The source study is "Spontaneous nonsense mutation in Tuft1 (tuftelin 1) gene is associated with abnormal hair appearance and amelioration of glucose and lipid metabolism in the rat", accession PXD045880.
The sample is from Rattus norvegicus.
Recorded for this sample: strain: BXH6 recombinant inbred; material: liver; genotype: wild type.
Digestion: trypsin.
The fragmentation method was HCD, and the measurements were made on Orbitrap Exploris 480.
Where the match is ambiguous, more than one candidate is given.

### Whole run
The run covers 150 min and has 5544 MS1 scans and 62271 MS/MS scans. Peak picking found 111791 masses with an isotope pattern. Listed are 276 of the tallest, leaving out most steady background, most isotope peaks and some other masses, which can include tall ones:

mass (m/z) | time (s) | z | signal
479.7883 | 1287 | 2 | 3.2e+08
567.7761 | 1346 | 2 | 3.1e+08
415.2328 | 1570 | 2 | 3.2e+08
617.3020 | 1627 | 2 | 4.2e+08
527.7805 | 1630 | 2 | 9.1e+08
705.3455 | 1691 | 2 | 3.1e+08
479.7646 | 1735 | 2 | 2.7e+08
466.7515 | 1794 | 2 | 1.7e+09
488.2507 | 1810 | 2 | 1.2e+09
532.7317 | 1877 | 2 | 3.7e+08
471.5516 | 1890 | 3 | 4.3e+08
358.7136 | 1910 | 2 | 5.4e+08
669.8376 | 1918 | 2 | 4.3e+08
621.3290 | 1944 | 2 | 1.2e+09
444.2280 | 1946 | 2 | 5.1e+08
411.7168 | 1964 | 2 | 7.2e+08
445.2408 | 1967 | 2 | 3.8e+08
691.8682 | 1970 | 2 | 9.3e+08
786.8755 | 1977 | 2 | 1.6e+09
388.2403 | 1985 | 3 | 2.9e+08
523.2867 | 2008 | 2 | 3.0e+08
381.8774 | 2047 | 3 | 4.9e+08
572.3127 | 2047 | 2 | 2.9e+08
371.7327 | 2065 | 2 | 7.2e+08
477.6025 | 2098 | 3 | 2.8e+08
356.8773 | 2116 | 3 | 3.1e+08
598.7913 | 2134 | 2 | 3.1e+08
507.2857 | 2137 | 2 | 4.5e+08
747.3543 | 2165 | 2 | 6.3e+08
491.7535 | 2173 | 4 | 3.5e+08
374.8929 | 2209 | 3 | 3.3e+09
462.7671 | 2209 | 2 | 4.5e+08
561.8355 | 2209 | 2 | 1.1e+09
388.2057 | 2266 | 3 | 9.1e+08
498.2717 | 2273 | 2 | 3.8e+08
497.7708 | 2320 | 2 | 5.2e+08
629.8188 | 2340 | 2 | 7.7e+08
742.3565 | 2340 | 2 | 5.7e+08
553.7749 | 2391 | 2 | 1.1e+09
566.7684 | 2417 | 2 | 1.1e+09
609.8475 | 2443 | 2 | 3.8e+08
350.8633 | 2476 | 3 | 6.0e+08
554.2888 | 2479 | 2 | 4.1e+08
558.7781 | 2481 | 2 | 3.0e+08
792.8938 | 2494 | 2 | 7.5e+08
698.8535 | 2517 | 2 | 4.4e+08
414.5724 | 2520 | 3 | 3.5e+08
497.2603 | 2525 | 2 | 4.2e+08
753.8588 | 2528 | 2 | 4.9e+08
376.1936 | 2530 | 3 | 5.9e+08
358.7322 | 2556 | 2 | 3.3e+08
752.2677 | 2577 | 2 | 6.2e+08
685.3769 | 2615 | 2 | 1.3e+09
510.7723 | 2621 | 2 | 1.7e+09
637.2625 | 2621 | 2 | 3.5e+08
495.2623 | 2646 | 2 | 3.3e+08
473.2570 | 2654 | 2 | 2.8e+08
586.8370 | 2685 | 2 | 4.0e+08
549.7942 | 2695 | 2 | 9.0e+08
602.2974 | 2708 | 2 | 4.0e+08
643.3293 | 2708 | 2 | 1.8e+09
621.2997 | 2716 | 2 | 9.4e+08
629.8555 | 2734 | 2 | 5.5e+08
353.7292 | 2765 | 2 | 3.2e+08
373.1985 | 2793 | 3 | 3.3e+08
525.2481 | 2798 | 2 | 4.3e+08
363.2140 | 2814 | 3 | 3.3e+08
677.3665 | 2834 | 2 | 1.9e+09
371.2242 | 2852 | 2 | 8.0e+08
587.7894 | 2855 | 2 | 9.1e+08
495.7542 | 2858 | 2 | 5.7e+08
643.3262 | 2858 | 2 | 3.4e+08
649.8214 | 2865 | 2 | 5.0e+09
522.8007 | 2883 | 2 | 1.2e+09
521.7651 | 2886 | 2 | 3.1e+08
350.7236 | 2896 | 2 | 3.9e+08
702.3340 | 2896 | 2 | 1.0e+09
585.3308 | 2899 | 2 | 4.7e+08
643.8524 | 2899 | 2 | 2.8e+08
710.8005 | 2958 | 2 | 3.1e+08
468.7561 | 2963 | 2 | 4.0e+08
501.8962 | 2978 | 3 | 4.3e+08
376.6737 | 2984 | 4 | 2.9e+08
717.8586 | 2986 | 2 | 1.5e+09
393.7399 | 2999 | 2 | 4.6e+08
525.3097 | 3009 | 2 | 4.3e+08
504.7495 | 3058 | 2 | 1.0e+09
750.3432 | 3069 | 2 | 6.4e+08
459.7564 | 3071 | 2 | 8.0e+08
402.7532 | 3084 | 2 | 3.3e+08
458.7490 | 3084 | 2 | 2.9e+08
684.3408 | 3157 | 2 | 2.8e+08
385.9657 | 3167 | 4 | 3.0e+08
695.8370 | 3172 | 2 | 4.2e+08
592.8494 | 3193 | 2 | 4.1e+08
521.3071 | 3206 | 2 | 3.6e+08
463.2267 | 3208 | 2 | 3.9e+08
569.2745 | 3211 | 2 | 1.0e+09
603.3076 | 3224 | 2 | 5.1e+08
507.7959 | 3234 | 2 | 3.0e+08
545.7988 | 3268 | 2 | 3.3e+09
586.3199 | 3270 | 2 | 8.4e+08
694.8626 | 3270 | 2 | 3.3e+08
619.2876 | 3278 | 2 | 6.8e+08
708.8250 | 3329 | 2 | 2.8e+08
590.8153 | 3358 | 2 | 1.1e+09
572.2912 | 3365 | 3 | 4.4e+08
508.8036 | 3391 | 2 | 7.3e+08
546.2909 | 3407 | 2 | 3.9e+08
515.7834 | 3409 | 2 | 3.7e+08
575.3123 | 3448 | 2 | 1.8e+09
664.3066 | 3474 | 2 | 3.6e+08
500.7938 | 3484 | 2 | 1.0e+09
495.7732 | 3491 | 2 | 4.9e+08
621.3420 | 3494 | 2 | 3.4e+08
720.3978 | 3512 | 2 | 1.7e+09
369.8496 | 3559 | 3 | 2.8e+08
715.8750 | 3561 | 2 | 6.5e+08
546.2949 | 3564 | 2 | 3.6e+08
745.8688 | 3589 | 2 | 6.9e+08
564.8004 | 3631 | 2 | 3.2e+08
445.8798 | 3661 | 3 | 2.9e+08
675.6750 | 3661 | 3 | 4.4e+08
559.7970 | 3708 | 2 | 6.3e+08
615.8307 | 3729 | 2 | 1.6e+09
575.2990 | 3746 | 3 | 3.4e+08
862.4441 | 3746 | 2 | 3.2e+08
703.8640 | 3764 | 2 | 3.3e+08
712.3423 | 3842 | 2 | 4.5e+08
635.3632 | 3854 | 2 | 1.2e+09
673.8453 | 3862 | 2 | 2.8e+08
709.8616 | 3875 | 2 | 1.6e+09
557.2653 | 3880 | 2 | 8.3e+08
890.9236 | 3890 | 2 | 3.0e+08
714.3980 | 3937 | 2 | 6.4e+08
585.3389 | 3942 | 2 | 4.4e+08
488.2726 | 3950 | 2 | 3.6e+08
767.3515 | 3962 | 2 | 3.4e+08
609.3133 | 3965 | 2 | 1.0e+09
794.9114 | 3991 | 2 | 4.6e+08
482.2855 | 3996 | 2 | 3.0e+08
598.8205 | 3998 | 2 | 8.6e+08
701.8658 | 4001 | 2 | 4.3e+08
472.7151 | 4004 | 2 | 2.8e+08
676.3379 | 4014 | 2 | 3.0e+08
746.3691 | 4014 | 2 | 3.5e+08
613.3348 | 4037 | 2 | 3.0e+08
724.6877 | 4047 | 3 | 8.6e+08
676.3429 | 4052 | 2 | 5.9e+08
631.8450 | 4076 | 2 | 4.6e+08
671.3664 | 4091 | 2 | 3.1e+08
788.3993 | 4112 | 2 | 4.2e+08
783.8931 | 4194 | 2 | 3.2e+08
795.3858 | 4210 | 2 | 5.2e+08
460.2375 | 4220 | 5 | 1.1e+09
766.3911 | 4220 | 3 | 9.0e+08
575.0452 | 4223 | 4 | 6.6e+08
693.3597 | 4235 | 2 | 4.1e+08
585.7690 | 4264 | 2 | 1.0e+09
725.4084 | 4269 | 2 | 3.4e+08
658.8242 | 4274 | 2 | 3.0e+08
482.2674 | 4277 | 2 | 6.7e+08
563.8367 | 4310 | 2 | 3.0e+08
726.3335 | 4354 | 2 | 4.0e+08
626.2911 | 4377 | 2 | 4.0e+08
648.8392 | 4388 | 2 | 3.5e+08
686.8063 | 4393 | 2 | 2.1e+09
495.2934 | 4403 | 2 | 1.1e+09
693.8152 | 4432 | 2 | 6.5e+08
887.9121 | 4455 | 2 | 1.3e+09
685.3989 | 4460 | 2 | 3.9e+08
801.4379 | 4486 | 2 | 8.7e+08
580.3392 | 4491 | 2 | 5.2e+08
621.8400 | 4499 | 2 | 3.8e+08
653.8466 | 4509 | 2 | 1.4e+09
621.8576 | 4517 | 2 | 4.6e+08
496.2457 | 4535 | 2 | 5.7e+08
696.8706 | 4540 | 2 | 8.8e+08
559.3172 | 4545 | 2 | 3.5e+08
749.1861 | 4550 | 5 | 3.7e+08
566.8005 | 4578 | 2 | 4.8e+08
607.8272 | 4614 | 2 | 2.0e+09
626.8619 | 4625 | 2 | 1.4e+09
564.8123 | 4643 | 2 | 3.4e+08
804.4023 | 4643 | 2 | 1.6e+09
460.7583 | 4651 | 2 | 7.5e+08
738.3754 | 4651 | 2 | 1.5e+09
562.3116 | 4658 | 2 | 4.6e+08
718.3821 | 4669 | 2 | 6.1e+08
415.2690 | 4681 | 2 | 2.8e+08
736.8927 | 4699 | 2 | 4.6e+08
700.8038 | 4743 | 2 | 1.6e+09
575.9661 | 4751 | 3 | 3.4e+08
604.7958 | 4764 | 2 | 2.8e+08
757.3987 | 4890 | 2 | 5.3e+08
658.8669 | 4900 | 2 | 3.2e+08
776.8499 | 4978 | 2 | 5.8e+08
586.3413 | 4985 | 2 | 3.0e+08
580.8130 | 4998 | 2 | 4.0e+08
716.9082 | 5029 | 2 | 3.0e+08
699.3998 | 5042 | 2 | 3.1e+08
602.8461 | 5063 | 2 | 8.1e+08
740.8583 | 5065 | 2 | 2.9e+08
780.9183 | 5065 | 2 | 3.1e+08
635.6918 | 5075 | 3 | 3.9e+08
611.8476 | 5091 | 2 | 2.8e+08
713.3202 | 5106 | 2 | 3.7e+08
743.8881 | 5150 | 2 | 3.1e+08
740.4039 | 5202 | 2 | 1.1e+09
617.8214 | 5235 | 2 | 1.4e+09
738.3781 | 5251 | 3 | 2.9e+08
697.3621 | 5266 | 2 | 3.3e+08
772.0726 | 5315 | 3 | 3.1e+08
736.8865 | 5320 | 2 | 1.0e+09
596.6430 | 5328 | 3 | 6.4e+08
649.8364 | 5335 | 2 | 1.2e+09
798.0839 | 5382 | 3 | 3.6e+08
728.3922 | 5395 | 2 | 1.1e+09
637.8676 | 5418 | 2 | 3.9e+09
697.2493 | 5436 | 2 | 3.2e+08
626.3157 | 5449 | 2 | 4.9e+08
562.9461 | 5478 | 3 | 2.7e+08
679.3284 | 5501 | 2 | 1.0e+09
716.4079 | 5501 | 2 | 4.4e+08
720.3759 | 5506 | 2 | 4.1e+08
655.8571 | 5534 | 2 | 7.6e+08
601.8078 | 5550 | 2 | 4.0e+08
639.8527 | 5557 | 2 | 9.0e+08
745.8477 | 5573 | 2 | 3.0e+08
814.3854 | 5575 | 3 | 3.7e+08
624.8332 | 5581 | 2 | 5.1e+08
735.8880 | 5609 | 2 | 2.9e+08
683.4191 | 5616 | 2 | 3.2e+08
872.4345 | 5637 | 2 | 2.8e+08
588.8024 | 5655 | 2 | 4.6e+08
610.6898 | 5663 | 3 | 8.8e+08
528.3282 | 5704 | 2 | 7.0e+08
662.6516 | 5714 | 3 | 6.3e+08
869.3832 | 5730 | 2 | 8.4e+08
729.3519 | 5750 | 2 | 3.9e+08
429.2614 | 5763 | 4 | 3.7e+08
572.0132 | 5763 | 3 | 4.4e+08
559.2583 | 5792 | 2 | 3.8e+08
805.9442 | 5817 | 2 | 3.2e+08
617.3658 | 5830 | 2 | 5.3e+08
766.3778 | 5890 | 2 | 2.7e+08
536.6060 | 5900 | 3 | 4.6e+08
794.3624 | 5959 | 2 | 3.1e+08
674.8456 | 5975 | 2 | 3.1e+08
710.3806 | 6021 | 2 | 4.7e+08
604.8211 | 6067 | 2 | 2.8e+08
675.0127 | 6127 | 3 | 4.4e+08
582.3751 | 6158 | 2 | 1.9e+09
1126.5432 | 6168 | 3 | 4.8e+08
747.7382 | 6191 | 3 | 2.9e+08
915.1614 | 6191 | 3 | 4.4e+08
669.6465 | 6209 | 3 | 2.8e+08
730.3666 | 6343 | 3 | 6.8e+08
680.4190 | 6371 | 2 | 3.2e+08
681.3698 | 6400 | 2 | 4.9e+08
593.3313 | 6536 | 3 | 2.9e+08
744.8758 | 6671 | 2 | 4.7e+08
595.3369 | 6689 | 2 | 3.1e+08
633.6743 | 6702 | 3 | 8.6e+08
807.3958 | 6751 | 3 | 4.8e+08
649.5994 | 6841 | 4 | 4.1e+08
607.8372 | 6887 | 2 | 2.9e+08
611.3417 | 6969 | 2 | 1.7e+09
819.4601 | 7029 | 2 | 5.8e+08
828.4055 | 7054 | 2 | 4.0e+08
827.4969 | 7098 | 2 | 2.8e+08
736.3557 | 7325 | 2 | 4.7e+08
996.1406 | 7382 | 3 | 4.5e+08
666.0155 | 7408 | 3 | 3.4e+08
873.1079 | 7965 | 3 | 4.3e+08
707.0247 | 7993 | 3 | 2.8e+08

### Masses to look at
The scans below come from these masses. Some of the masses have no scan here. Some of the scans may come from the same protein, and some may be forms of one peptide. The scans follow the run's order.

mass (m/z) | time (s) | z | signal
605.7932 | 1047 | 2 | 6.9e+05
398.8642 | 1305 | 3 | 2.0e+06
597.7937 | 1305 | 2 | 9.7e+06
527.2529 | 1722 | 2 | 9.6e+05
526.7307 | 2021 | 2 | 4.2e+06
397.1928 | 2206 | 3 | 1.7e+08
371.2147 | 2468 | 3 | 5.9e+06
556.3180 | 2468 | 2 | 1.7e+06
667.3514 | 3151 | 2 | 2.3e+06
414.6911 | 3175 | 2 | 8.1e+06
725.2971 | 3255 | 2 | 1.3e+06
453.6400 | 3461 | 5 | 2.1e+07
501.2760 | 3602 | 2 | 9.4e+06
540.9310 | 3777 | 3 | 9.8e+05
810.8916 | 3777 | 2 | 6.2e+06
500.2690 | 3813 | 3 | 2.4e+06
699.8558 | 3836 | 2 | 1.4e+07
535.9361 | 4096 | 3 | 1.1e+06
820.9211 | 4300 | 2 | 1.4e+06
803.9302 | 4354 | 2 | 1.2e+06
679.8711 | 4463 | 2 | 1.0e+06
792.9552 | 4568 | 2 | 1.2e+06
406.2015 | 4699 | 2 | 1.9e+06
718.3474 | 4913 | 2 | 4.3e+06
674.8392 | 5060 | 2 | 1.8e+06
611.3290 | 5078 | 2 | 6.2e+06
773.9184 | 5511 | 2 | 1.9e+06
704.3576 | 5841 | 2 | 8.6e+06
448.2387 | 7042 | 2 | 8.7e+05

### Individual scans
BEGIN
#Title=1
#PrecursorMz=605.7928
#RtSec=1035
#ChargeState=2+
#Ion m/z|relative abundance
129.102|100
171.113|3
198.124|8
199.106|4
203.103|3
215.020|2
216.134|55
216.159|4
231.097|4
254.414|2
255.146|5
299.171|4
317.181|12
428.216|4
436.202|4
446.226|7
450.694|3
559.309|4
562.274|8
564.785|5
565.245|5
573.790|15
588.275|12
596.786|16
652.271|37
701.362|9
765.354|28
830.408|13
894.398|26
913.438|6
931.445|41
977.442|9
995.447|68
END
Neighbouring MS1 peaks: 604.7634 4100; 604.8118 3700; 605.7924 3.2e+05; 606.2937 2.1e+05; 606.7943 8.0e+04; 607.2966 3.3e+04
Fragment annotation: {"b2-H2O": 198.12, "b2-NH3": 199.11, "internal TE-CO": 203.10, "b2": 216.13, "internal TE": 231.10, "b3-H2O": 299.17, "b3": 317.18, "b4-H2O": 428.22, "y3": 436.20, "b4": 446.23, "b5": 559.31, "y9++": 562.27, "y4": 565.25, "parent-CH4SO++": 573.79, "y5-CH4SO": 588.28, "parent-H2O++": 596.79, "y5": 652.27, "y6-CH4SO": 701.36, "y6": 765.35, "y7": 894.40, "y8-CH4SO": 931.45, "y8-H2O": 977.44, "y8": 995.45}
Best match: SKTEISEM[+15.9949]NR [99%]
Source protein: Keratin, type II cytoskeletal 8 (Krt8, Q10758) (or a close relative)

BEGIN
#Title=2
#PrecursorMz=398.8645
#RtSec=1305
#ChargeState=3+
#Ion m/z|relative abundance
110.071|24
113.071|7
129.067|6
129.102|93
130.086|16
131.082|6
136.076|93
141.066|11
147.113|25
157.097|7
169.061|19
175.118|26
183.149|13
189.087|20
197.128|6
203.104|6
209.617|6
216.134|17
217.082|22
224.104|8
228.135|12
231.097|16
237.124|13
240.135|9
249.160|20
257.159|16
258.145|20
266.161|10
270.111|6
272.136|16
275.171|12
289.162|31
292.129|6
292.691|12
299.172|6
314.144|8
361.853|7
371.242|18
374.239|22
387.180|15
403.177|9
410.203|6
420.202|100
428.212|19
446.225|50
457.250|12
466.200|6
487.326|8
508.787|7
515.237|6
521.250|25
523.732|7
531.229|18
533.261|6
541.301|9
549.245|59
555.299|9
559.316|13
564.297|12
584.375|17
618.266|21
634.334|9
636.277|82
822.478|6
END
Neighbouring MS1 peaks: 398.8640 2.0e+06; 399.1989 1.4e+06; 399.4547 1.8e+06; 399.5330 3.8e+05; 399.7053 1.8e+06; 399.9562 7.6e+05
Against scan 1, the neutral mass is about 16.00 Da lighter. Shared peaks include that scan's b2 and b4. Shifted by that mass: that scan's y3 to 420.20, y4 to 549.25, y5 to 636.28.
Fragment annotation: {"y1": 175.12, "b2": 216.13, "y2-NH3": 272.14, "y2": 289.16, "b3-H2O": 299.17, "y3-NH3": 403.18, "y3": 420.20, "b4-H2O": 428.21, "b4": 446.23, "y4-H2O": 531.23, "b5-H2O": 541.30, "y4": 549.25, "y5-H2O": 618.27, "y5": 636.28}
Best match: SKTEISEMNR [99%]
Source protein: Keratin, type II cytoskeletal 8 (Krt8, Q10758) (or a close relative)

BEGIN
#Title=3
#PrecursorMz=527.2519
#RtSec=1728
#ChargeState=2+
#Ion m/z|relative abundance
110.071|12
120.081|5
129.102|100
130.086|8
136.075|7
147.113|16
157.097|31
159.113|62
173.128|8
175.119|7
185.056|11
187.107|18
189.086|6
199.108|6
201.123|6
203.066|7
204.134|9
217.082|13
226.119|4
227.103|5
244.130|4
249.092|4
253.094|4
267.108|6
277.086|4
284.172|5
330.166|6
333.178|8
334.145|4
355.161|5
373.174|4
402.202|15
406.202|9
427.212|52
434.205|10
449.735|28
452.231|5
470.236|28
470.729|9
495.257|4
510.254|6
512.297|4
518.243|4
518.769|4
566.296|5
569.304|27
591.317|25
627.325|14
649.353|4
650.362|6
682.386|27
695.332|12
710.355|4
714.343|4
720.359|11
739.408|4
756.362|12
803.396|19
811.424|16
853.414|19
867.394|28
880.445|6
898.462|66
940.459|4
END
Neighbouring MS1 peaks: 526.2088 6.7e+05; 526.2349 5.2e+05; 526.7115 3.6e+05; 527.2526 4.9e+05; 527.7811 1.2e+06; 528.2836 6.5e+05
Fragment annotation: {"y1-H2O": 129.10, "y1-NH3": 130.09, "y1": 147.11, "a2": 159.11, "b2": 187.11, "b3": 334.15, "y7-CH4SO++": 402.20, "y7++": 434.21, "parent-H2O++": 518.24, "y5": 591.32, "y6": 720.36, "y7-CH4SO": 803.40, "y7": 867.39}
Best match: SVM[+15.9949]EPM[+15.9949]SLK [98%]
Source protein: 3-hydroxyanthranilate 3,4-dioxygenase (Haao, P46953)

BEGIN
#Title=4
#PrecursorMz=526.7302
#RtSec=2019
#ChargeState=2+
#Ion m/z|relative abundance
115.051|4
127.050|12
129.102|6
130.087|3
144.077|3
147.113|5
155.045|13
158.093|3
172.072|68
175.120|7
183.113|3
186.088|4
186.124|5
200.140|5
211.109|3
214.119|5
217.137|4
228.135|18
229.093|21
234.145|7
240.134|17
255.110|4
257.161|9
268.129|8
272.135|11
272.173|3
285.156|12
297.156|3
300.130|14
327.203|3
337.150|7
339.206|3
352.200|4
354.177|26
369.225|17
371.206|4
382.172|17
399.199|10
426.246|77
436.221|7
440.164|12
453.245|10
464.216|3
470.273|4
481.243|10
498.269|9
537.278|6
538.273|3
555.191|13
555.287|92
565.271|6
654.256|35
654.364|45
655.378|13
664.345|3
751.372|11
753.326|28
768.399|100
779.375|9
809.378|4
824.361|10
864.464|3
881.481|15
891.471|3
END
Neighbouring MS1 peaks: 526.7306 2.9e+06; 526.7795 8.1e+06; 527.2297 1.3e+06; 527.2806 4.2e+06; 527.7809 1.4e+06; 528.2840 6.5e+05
Fragment annotation: {"b2": 115.05, "y1-H2O": 129.10, "y1-NH3": 130.09, "y1": 147.11, "b3": 229.09, "y2": 234.15, "a4": 272.14, "b4": 300.13, "a5": 371.21, "b5-NH3": 382.17, "b5": 399.20, "y4": 440.16, "a6": 470.27, "b6-NH3": 481.24, "b6": 498.27, "y5": 555.19, "y6": 654.26, "y7": 753.33, "y8": 824.36}
Best match: GGNAVVDGC[+45.9877]SK [99%]
Source protein: Glutamate--cysteine ligase catalytic subunit (Gclc, P19468)
Further peaks fit a co-eluting peptide: GNINVEGPPR, 2+, precursor 526.78. Ions: b2 172.07, y1 175.12, y2 272.17, b3 285.16, y3 369.23, y4 426.25, y5 555.29, y7 768.40, y8 881.48

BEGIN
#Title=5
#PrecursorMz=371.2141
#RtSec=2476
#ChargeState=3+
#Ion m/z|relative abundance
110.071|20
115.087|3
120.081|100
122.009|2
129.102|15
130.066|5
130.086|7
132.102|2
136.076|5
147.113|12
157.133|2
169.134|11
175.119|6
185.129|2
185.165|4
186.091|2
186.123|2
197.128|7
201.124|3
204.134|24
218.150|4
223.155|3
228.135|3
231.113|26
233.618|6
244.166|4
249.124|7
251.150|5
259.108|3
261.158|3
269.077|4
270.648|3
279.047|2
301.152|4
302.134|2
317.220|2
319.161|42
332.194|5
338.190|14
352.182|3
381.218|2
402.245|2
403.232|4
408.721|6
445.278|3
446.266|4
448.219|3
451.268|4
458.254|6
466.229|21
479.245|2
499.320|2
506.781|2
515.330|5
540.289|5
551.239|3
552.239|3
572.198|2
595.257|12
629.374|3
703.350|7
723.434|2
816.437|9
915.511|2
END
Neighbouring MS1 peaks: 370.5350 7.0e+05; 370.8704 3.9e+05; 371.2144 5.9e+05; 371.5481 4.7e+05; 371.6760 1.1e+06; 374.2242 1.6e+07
Fragment annotation: {"imm. H": 110.07, "imm. Y": 136.08, "a2": 169.13, "y1": 175.12, "b2": 197.13, "y4++": 270.65, "y8+++": 338.19, "y5++": 352.18, "y3": 403.23, "y6++": 408.72, "y7++": 458.25, "y8++": 506.78, "y4": 540.29, "y5": 703.35, "y6": 816.44, "y7": 915.51}
Best match: VPVLYHVER [99%]
Source protein: Acyl-coenzyme A thioesterase 8 (Acot8, Q8VHK0)

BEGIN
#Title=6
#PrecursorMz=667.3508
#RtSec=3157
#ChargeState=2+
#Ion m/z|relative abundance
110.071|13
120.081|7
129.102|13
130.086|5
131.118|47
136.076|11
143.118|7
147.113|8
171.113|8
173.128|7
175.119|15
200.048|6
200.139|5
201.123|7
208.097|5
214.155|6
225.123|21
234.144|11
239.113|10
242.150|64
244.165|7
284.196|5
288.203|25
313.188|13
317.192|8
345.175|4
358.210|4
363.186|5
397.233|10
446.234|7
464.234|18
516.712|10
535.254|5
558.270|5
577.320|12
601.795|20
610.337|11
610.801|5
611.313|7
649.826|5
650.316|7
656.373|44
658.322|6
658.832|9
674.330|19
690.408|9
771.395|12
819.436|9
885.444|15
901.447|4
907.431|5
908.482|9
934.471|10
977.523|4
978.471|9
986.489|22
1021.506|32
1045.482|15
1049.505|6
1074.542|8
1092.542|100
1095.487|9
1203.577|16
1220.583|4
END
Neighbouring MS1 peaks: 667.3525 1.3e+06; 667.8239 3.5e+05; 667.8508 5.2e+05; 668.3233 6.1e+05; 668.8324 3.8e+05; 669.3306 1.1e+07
Fragment annotation: {"y1-H2O": 129.10, "y1-NH3": 130.09, "y1": 147.11, "a2": 214.16, "b2-NH3": 225.12, "y2": 234.14, "b2": 242.15, "b3": 313.19, "y3-H2O": 345.18, "y3": 363.19, "y4": 464.23, "y5": 577.32, "y11-H2O++": 601.80, "y11++": 610.80, "parent-NH3++": 658.83, "y6": 690.41, "y7": 819.44, "y8": 934.47, "y9": 1021.51, "y10-H2O": 1074.54, "y10": 1092.54, "y11-NH3": 1203.58}
Best match: LQASDELLTESK [99%]
Source protein: RAD50-interacting protein 1 (Rint1, A0A8I5ZVY6)

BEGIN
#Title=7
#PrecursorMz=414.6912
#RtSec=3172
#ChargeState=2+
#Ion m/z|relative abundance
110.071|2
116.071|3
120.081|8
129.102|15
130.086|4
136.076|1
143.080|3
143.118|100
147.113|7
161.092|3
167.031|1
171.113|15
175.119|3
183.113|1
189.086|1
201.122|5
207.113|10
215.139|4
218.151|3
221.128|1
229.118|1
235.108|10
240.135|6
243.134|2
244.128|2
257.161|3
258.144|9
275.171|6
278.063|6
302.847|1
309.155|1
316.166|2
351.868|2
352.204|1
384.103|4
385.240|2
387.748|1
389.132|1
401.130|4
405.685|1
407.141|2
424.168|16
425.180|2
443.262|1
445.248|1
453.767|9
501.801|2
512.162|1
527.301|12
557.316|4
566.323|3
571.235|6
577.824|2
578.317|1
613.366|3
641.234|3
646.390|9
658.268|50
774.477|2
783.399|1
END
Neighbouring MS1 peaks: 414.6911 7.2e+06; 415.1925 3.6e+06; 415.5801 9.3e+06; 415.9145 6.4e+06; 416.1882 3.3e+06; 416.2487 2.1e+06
Fragment annotation: {"imm. F": 120.08, "y1-H2O": 129.10, "y1-NH3": 130.09, "a2": 143.12, "y1": 147.11, "b2": 171.11, "internal IS-H2O": 183.11, "internal IS": 201.12, "internal SF-CO": 207.11, "internal SF": 235.11, "b3-H2O": 240.14, "y2-H2O": 257.16, "b3": 258.14, "y2": 275.17, "internal C[+45.9877]Q": 278.06, "internal SFC[+45.9877]": 384.10, "parent-H2O++": 405.69, "y3-NH3": 407.14, "y3": 424.17, "internal SFC[+45.9877]Q": 512.16, "y4": 571.24, "y5": 658.27}
Best match: GISFC[+45.9877]QK [99%]
Source protein: Glutaminase liver isoform, mitochondrial (Gls2, P28492)

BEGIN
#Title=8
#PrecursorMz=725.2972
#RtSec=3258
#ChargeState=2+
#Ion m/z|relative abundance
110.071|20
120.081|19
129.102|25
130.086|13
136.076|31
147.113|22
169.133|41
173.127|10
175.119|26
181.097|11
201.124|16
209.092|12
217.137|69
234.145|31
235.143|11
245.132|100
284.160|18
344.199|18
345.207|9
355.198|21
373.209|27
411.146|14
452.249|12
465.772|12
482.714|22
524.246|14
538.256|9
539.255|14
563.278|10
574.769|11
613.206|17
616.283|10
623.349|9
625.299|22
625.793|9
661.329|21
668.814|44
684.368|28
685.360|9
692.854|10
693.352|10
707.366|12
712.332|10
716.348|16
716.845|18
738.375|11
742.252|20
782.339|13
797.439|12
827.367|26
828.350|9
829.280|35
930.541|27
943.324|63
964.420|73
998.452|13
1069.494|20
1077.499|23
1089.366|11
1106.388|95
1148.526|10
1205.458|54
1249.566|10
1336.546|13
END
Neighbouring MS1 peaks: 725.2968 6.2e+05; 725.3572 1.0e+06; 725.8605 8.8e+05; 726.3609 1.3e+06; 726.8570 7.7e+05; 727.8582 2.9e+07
Fragment annotation: {"imm. Y": 136.08, "y1": 175.12, "a2": 217.14, "b2": 245.13, "b3": 344.20, "y3": 411.15, "y5": 613.21, "y6": 742.25, "y7": 829.28, "y8": 943.32, "y9-NH3": 1089.37, "y9": 1106.39, "y10": 1205.46}
Best match: LMVYNSESDSC[+45.9877]R [99%]
Source protein: Golgi reassembly-stacking protein 1 (Gorasp1, O35254)
Further peaks fit a co-eluting peptide: ISTAIHDMEAFSK, 2+, precursor 725.36. Ions: y1 147.11, b2 201.12, y2 234.15, b4 373.21, y4 452.25, b6 623.35, y6 712.33, b7 738.38, y8 964.42, b10 1069.49, y9 1077.50

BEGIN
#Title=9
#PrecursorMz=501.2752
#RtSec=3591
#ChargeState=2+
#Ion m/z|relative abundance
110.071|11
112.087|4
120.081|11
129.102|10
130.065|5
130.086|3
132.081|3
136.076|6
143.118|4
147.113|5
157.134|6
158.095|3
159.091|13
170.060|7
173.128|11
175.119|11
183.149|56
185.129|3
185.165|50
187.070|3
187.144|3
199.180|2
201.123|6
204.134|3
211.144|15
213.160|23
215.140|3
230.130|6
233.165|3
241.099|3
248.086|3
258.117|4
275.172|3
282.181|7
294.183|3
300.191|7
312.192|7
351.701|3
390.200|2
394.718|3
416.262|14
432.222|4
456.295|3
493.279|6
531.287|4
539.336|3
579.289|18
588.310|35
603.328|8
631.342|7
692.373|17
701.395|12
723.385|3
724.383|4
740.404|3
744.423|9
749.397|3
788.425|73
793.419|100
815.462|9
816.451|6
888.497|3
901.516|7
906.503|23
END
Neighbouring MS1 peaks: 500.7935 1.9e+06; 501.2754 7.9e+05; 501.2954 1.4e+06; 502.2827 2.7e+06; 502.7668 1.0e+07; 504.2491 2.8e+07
Fragment annotation: {"y1-H2O": 129.10, "y1-NH3": 130.09, "y1": 147.11, "imm. W": 159.09, "a2": 230.13, "y2": 275.17, "y3": 390.20, "y5": 631.34, "y6": 744.42, "y7": 815.46}
Best match: WALLQDQK [90%]
Source protein: a variant or close relative of Keratin, type II cytoskeletal 8 (Krt8, Q10758)

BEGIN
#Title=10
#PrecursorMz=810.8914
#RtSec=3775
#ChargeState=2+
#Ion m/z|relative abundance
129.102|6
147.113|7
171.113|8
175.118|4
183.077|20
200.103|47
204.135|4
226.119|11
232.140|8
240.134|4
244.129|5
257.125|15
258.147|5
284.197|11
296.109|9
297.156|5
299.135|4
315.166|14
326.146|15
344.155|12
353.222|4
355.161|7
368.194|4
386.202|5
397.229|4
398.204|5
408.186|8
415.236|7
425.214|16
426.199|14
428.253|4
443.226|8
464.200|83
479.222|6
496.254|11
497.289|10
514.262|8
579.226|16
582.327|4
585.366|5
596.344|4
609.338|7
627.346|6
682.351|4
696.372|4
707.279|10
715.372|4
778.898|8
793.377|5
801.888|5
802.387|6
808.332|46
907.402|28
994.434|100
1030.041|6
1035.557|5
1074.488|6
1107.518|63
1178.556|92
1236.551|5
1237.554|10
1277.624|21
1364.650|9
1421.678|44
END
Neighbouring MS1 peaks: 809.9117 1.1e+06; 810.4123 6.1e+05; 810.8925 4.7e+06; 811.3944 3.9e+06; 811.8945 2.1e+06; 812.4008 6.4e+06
Fragment annotation: {"y1-H2O": 129.10, "y1": 147.11, "internal VA": 171.11, "b2-NH3": 183.08, "b2": 200.10, "internal GSV-H2O": 226.12, "internal SVA-H2O": 240.13, "internal GSV": 244.13, "b3": 257.13, "internal SVA": 258.15, "internal VAL": 284.20, "y2": 296.11, "internal GSVA": 315.17, "b4-H2O": 326.15, "b4": 344.16, "b5-H2O": 425.21, "b5-NH3": 426.20, "b5": 443.23, "y4": 464.20, "b6-H2O": 496.25, "b6": 514.26, "y5": 579.23, "b7-H2O": 609.34, "b7": 627.35, "b8-H2O": 696.37, "y6": 707.28, "parent-H2O++": 801.89, "parent-H2O++ iso1": 802.39, "y7": 808.33, "y8": 907.40, "y9": 994.43, "y10": 1107.52, "y11": 1178.56, "y12": 1277.62, "y13": 1364.65, "y14": 1421.68}
Best match: AQGSVALSVTQDPAC[+45.9877]K [99%]
Source protein: 3-hydroxyanthranilate 3,4-dioxygenase (Haao, P46953)

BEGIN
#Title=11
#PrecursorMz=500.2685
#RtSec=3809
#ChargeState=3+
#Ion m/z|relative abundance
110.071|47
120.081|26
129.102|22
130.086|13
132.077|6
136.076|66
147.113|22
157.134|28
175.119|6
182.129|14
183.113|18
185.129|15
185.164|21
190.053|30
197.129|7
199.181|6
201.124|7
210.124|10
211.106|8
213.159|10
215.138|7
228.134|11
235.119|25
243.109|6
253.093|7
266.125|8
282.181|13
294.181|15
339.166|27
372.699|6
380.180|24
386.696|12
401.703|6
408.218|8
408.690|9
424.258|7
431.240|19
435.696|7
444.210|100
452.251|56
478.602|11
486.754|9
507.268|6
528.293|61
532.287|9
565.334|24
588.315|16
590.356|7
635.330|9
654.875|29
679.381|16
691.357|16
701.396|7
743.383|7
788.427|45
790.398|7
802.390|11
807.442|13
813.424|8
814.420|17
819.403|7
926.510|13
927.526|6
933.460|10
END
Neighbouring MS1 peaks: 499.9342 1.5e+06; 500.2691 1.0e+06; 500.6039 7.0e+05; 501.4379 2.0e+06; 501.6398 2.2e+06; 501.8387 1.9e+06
Fragment annotation: {"imm. H": 110.07, "imm. F": 120.08, "y1-H2O": 129.10, "y1-NH3": 130.09, "imm. Y": 136.08, "y1": 147.11, "a2": 183.11, "b2": 211.11, "y2": 294.18, "y6-NH3++": 401.70, "y3": 431.24, "y4": 528.29, "y5": 691.36, "y6-NH3": 802.39, "y7": 933.46}
Best match: [-17.0265]-QVEILNQYPHFK [90%]
Source protein: Epoxide hydrolase 1 (Ephx1, P07687)

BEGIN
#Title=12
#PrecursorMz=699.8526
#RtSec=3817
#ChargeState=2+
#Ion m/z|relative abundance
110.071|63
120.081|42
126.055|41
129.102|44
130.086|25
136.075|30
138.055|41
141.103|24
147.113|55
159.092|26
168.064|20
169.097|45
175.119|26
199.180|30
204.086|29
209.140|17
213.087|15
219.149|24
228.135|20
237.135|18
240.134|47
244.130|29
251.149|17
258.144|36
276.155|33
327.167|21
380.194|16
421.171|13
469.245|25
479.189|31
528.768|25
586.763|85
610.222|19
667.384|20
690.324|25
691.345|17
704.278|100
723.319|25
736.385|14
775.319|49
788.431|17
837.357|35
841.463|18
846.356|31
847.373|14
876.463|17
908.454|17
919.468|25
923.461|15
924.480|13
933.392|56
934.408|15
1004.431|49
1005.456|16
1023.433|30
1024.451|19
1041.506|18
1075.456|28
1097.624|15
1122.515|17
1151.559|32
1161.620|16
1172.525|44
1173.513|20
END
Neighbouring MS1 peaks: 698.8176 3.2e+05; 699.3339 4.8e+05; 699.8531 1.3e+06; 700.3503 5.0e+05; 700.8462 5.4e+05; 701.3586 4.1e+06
Fragment annotation: {"y1": 175.12, "a2": 199.18, "internal PAA": 240.13, "internal PAAS": 327.17, "y3": 421.17, "y12++": 586.76, "parent-NH3++": 691.35, "y6": 704.28, "y7": 775.32, "y8": 846.36, "y9": 933.39, "y10": 1004.43, "y11": 1075.46, "y12": 1172.53}
Best match: LLPAASAAPGEPC[+45.9877]R [99%]
Source protein: Nibrin (Nbn, Q9JIL9)

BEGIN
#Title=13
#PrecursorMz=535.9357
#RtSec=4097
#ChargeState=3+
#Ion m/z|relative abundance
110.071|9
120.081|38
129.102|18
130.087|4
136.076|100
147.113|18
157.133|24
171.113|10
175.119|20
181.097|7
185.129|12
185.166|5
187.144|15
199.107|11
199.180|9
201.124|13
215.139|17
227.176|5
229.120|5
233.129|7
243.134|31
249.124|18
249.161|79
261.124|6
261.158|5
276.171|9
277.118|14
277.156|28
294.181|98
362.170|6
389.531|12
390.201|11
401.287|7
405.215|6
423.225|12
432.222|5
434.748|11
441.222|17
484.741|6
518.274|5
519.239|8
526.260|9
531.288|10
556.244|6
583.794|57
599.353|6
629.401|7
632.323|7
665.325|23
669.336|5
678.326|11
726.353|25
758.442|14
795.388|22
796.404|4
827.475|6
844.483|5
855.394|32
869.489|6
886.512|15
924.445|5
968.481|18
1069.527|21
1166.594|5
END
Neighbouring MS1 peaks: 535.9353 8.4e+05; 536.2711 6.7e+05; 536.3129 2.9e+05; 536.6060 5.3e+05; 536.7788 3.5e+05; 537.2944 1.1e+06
Fragment annotation: {"imm. H": 110.07, "imm. Y": 136.08, "internal GL": 171.11, "y1": 175.12, "internal PT-H2O": 181.10, "internal TI-CO": 187.14, "internal PT": 199.11, "internal LD-CO": 201.12, "internal TI": 215.14, "internal LD": 229.12, "internal YP-CO": 233.13, "internal IE": 243.13, "a2": 249.16, "internal YP": 261.12, "b2": 277.16, "internal YPT": 362.17, "y10+++": 389.53, "y3": 441.22, "y8++": 484.74, "y9-H2O++": 526.26, "y4": 556.24, "y10++": 583.79, "y11++": 665.33, "y5": 669.34, "y6": 726.35, "y7": 855.39, "y8": 968.48, "y9": 1069.53}
Best match: YIYPTIEGLDHER [99%]
Source protein: NBAS subunit of NRZ tethering complex (Nbas, F1M0U5)

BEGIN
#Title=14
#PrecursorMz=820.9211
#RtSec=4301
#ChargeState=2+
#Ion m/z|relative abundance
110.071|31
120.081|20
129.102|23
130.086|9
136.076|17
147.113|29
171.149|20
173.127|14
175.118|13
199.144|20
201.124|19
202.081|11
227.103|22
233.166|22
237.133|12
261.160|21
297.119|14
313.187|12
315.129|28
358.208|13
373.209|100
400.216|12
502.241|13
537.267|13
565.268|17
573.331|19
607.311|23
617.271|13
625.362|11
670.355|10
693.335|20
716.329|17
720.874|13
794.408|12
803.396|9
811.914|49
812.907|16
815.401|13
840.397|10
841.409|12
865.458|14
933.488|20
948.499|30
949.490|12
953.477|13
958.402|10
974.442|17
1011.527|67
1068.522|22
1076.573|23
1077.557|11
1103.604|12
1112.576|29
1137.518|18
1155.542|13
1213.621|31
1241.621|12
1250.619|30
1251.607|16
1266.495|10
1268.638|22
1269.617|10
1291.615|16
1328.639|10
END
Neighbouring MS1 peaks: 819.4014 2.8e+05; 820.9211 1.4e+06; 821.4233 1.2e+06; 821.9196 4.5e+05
Fragment annotation: {"imm. H": 110.07, "imm. F": 120.08, "y1-H2O": 129.10, "y1-NH3": 130.09, "y1": 147.11, "internal SL-CO": 173.13, "internal SL": 201.12, "internal PE": 227.10, "internal FI-CO": 233.17, "internal FI": 261.16, "b3-H2O": 297.12, "b3": 315.13, "y3": 373.21, "b5": 565.27, "y5": 573.33, "y10++": 607.31, "b6": 693.34, "y12++": 720.87, "parent-H2O++": 811.91, "b7": 840.40, "y8": 948.50, "b8": 953.48, "b9": 1068.52, "y9": 1076.57, "b10-H2O": 1137.52, "b10": 1155.54, "y10": 1213.62, "b11-H2O": 1250.62, "b11-NH3": 1251.61, "b11": 1268.64}
Best match: EANIHQFIDSLPEK [99%]
Source protein: P-type phospholipid transporter (Abcb1a, A0A9K3Y745)

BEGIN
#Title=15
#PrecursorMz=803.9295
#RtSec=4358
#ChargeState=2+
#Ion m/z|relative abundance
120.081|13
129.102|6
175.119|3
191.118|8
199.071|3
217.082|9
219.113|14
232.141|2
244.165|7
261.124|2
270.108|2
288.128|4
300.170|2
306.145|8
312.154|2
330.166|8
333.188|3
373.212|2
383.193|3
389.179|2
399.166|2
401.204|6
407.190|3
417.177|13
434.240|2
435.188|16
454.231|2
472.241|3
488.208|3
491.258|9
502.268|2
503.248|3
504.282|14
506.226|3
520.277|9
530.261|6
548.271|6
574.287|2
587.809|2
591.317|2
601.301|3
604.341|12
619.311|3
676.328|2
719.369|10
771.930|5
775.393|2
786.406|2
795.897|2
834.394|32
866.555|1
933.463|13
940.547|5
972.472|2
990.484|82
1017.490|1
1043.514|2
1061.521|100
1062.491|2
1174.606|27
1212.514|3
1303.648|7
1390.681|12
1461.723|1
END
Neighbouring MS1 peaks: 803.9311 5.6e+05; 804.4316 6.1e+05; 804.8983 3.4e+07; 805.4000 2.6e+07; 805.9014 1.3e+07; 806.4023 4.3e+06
Fragment annotation: {"y1": 175.12, "b4-H2O": 502.27, "b4-NH3": 503.25, "b4": 520.28, "parent-CH4SO++": 771.93, "y8": 940.55, "y12-NH3": 1461.72}
Best match: KVEYM[+15.9949]PLLEEALR [75%] or SELAAVASEFGRLTR [5%]
The fragments do not clearly separate these candidates.
Source protein: Acyl-CoA synthetase short-chain family member 3, mitochondrial (Acss3, A0A0G2K047), if the peptide is right

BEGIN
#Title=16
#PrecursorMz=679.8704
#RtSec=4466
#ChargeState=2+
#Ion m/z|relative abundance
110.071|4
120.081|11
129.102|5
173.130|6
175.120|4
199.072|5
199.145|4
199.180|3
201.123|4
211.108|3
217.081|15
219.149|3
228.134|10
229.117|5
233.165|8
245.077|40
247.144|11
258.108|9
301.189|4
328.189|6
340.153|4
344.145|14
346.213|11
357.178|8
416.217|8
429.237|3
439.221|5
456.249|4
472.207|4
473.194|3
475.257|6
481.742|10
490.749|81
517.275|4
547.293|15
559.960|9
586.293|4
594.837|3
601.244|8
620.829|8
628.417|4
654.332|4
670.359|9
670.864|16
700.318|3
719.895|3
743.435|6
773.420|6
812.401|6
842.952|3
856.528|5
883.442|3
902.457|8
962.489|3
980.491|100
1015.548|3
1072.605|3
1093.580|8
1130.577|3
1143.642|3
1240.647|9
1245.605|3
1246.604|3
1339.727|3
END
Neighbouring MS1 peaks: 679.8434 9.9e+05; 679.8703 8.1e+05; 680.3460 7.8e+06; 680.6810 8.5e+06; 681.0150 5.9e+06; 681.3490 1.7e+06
Fragment annotation: {"y1": 175.12, "b2-NH3": 199.07, "y5": 628.42, "parent-H2O++": 670.86, "y7": 856.53, "y9": 1072.61, "y10": 1143.64}
Best match: QSASELDLVLQR [90%]
Source protein: Vesicle transport protein USE1 (Use1, A0A8I6A1D9)

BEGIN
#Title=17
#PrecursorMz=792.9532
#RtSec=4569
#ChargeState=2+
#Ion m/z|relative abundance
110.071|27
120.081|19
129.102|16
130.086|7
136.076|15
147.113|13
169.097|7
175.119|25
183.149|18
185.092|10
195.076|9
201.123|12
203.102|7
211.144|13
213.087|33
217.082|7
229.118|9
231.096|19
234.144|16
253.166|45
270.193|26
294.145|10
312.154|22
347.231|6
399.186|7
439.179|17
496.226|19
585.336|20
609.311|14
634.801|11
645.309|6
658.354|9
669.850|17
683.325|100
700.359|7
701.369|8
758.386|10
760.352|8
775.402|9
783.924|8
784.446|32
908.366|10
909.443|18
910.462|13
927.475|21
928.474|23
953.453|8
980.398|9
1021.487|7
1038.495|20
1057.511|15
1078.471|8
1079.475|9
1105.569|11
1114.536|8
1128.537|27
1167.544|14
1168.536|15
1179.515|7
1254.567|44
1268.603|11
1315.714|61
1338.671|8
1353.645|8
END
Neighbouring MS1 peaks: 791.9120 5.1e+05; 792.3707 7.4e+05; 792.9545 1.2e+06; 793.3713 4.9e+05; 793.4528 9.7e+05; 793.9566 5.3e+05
Fragment annotation: {"imm. F": 120.08, "y1": 175.12, "b2-NH3": 253.17, "b2": 270.19, "y5": 645.31, "y11++": 658.35, "y6": 758.39, "parent-NH3++": 784.45, "y9": 1105.57, "y11": 1315.71}
Best match: LRPLFSLLNQNNR [90%]
Source protein: 26S proteasome non-ATPase regulatory subunit 5 (Psmd5, G3V8G2)

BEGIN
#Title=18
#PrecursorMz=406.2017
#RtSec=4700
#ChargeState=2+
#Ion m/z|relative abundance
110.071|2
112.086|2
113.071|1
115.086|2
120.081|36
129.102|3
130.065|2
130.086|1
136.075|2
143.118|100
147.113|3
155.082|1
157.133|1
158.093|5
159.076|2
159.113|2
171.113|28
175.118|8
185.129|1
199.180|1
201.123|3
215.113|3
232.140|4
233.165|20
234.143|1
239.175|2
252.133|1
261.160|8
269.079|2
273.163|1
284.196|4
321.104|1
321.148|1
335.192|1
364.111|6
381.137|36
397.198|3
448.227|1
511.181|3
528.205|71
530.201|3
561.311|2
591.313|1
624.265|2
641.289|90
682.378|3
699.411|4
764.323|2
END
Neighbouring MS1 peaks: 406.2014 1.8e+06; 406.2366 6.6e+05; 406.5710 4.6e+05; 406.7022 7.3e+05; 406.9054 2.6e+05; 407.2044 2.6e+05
Fragment annotation: {"imm. R-NH3": 112.09, "imm. F": 120.08, "a2": 143.12, "y1-NH3": 158.09, "b2": 171.11, "y1": 175.12, "y2-NH3": 215.11, "y2": 232.14, "internal LF-CO": 233.17, "internal LF": 261.16, "b3": 284.20, "y5++": 321.15, "y3-NH3": 364.11, "y3": 381.14, "parent-H2O++": 397.20, "y4-NH3": 511.18, "y4": 528.21, "y5-NH3": 624.27, "y5": 641.29}
Best match: GILFC[+45.9877]GR [99%]
Source protein: Serpin B6 (Serpinb6a, A0ABK0LM84)

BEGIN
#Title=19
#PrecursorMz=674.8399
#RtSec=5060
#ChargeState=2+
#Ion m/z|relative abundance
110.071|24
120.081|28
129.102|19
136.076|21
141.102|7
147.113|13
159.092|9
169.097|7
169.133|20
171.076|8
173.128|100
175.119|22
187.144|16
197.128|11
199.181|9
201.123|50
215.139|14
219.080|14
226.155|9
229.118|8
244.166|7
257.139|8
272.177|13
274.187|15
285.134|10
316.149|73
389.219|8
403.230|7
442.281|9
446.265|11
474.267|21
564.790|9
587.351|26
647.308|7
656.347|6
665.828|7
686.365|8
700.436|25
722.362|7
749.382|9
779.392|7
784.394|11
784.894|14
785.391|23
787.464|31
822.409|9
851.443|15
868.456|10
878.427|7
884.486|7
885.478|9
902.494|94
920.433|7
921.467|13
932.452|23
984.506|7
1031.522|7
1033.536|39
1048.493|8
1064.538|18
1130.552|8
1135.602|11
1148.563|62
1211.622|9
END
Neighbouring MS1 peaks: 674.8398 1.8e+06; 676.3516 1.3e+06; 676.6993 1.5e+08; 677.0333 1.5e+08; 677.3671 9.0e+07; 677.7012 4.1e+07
Fragment annotation: {"a2": 173.13, "y1": 175.12, "b2": 201.12, "internal LD": 229.12, "y2": 274.19, "b3": 316.15, "y3": 403.23, "y4": 474.27, "y5": 587.35, "y6": 700.44, "y7": 787.46, "y8-H2O": 884.49, "y8": 902.49, "y9": 1033.54, "y10-H2O": 1130.55, "y10": 1148.56}
Best match: SLDMDSIIAEVR [90%]
Source protein: Keratin, type II cytoskeletal 8 (Krt8, Q10758) (or a close relative)

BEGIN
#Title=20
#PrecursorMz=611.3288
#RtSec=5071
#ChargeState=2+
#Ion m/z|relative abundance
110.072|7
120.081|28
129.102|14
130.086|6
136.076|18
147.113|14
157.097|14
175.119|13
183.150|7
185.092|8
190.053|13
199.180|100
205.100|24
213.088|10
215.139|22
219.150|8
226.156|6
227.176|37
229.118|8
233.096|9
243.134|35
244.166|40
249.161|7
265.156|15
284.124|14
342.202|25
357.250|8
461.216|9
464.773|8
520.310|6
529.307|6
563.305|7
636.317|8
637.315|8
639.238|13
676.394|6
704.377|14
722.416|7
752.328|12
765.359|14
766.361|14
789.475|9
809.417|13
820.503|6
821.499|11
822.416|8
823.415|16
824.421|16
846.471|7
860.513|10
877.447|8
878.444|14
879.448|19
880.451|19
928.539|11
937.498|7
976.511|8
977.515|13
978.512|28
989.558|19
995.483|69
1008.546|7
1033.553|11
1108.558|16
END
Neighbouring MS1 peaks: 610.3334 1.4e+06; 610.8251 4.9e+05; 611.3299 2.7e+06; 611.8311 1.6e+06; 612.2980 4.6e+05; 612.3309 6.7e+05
Fragment annotation: {"y1-H2O": 129.10, "y1-NH3": 130.09, "y1": 147.11, "a2": 205.10, "b2": 233.10, "y5": 563.31, "y6": 676.39, "y7": 789.48, "y8": 860.51, "y9": 989.56}
Best match: TMEALLSSIEK [90%]
Source protein: Phosphoribosyl transferase domain containing 1 (Prtfdc1, A0ABK0LLE0)

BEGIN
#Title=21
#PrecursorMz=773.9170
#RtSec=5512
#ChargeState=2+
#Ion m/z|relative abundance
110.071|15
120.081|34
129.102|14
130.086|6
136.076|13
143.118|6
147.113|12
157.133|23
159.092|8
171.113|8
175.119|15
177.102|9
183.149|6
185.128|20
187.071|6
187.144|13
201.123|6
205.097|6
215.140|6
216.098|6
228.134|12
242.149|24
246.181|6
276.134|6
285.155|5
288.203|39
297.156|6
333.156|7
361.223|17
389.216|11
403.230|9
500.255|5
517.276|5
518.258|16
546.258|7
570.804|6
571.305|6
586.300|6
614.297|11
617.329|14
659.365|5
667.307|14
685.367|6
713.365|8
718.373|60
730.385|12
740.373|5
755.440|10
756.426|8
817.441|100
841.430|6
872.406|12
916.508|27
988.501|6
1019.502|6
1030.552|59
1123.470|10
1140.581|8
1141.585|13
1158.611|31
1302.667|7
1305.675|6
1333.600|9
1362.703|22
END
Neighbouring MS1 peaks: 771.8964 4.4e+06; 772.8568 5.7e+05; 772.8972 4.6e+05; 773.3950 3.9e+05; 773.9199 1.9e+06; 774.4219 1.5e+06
Fragment annotation: {"imm. F": 120.08, "internal LG-CO": 143.12, "a2": 157.13, "internal LG": 171.11, "y1": 175.12, "internal GF-CO": 177.10, "b2": 185.13, "internal VT": 201.12, "internal GF": 205.10, "b3": 242.15, "internal FQ": 276.13, "y2": 288.20, "internal GFQ": 333.16, "a4": 361.22, "b4": 389.22, "y3": 403.23, "b5-NH3": 500.26, "b5": 517.28, "y4": 518.26, "y10-H2O++": 570.80, "y10-H2O++ iso1": 571.31, "b6-NH3": 614.30, "y5": 617.33, "b7-NH3": 713.37, "y6": 718.37, "b7": 730.39, "y7": 817.44, "y8": 916.51, "y9": 1030.55, "y10-NH3": 1141.59, "y10": 1158.61, "y11": 1305.68, "y12": 1362.70}
Best match: ALGFQNVVTVDDLR [99%]
Source protein: Haloacid dehalogenase-like hydrolase domain-containing 5 (Hdhd5, A0A8I6A520)

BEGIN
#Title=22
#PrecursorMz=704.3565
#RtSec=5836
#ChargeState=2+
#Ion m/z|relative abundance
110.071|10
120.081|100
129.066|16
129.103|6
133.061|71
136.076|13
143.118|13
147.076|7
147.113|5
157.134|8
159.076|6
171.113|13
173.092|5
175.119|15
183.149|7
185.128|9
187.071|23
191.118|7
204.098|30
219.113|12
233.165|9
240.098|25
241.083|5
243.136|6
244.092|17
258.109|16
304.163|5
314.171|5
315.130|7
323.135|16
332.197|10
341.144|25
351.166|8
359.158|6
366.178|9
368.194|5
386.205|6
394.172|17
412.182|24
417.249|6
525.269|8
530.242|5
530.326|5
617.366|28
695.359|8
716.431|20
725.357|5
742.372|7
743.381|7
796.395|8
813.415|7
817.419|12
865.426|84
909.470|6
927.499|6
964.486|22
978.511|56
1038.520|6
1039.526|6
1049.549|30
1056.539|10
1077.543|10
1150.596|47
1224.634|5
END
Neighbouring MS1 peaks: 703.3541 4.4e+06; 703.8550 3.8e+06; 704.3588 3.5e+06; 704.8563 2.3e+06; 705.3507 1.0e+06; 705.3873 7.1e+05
Fragment annotation: {"internal TA": 173.09, "y1": 175.12, "b2-H2O": 240.10, "b2-NH3": 241.08, "internal LE": 243.14, "b2": 258.11, "y2": 304.16, "b3-H2O": 341.14, "b3": 359.16, "b4-H2O": 412.18, "y3": 417.25, "y4": 530.33, "y5": 617.37, "parent-H2O++": 695.36, "y6": 716.43, "y7": 865.43, "y8": 978.51, "y9": 1049.55, "y10": 1150.60}
Best match: EQTALC[+45.9877]VSILER [99%]
Source protein: 26S proteasome non-ATPase regulatory subunit 5 (Psmd5, G3V8G2)
Further peaks fit a co-eluting peptide: AIFIFLSNAGAER, 2+, precursor 704.89. Ions: b2 185.13, b3 332.20, y8 817.42, y9 964.49, y11 1224.63

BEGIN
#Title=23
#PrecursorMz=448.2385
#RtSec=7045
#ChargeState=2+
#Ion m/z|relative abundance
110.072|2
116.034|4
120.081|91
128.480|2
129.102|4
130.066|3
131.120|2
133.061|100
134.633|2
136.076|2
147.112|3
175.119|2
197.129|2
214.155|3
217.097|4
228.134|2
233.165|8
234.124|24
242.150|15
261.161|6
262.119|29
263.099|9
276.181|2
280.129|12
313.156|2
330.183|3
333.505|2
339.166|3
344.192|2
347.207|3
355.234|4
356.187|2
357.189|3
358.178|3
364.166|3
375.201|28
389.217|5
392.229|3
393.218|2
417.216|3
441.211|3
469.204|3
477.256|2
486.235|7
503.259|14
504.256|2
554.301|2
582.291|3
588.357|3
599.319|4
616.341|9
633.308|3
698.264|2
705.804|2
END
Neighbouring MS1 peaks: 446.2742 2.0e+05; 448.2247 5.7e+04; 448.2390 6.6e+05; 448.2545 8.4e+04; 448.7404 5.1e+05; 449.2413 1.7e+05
Fragment annotation: {"y1-NH3": 116.03, "imm. F": 120.08, "y1": 133.06, "internal LQ-CO": 214.16, "internal FL-CO": 233.17, "a2": 234.12, "internal LQ": 242.15, "internal FL": 261.16, "b2": 262.12, "y2-NH3": 263.10, "y2": 280.13, "a3": 347.21, "internal LQL": 355.23, "b3-H2O": 357.19, "b3-NH3": 358.18, "b3": 375.20, "internal FLQ": 389.22, "y3": 393.22, "b4-NH3": 486.24, "b4": 503.26, "b5-NH3": 599.32, "b5": 616.34}
Best match: NFLQLFN [95%]
Source protein: ATP-binding cassette, subfamily G (WHITE), member 3 (Gbp6, A0A8I6A6V0)

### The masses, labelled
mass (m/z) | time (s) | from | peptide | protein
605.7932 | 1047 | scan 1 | SKTEISEM[+15.9949]NR | Krt8 (or a close relative)
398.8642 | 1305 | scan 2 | SKTEISEMNR | Krt8 (or a close relative)
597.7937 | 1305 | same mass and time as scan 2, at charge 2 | SKTEISEMNR | Krt8 (or a close relative)
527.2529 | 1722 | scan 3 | SVM[+15.9949]EPM[+15.9949]SLK | Haao
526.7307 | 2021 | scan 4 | GGNAVVDGC[+45.9877]SK | Gclc
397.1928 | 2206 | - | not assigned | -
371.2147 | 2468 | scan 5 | VPVLYHVER | Acot8
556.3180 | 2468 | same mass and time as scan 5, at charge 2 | VPVLYHVER | Acot8
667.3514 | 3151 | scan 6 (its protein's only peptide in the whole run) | LQASDELLTESK | Rint1 (rests on one peptide)
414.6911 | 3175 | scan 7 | GISFC[+45.9877]QK | Gls2
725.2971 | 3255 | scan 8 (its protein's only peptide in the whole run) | LMVYNSESDSC[+45.9877]R | Gorasp1 (rests on one peptide)
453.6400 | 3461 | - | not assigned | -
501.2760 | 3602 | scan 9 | WALLQDQK | a variant or close relative of Krt8
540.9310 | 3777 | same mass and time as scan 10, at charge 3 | AQGSVALSVTQDPAC[+45.9877]K | Haao
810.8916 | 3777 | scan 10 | AQGSVALSVTQDPAC[+45.9877]K | Haao
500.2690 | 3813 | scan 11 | [-17.0265]-QVEILNQYPHFK | Ephx1
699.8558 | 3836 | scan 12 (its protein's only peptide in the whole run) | LLPAASAAPGEPC[+45.9877]R | Nbn (rests on one peptide)
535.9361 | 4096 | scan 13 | YIYPTIEGLDHER | Nbas
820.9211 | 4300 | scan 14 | EANIHQFIDSLPEK | Abcb1a
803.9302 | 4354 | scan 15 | KVEYM[+15.9949]PLLEEALR (uncertain) | Acss3, if the peptide is right
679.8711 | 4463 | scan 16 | QSASELDLVLQR | Use1
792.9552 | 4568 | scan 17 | LRPLFSLLNQNNR | Psmd5
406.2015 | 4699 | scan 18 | GILFC[+45.9877]GR | Serpinb6a
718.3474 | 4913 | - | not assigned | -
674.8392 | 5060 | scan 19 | SLDMDSIIAEVR | Krt8 (or a close relative)
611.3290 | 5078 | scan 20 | TMEALLSSIEK | Prtfdc1
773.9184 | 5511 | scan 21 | ALGFQNVVTVDDLR | Hdhd5
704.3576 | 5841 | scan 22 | EQTALC[+45.9877]VSILER | Psmd5
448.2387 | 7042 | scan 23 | NFLQLFN | Gbp6

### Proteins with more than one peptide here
- Scans 1, 2, 9 and 19: 3 peptides of Keratin, type II cytoskeletal 8 (Krt8, Q10758) or of its close relatives.
- Scans 3 and 10: 2 peptides of 3-hydroxyanthranilate 3,4-dioxygenase (Haao, P46953). These scans cover residues 176-184 and 267-282 of its 286 residues.
- Scans 17 and 22: 2 peptides of 26S proteasome non-ATPase regulatory subunit 5 (Psmd5, G3V8G2). These scans cover residues 46-70 of its 504 residues.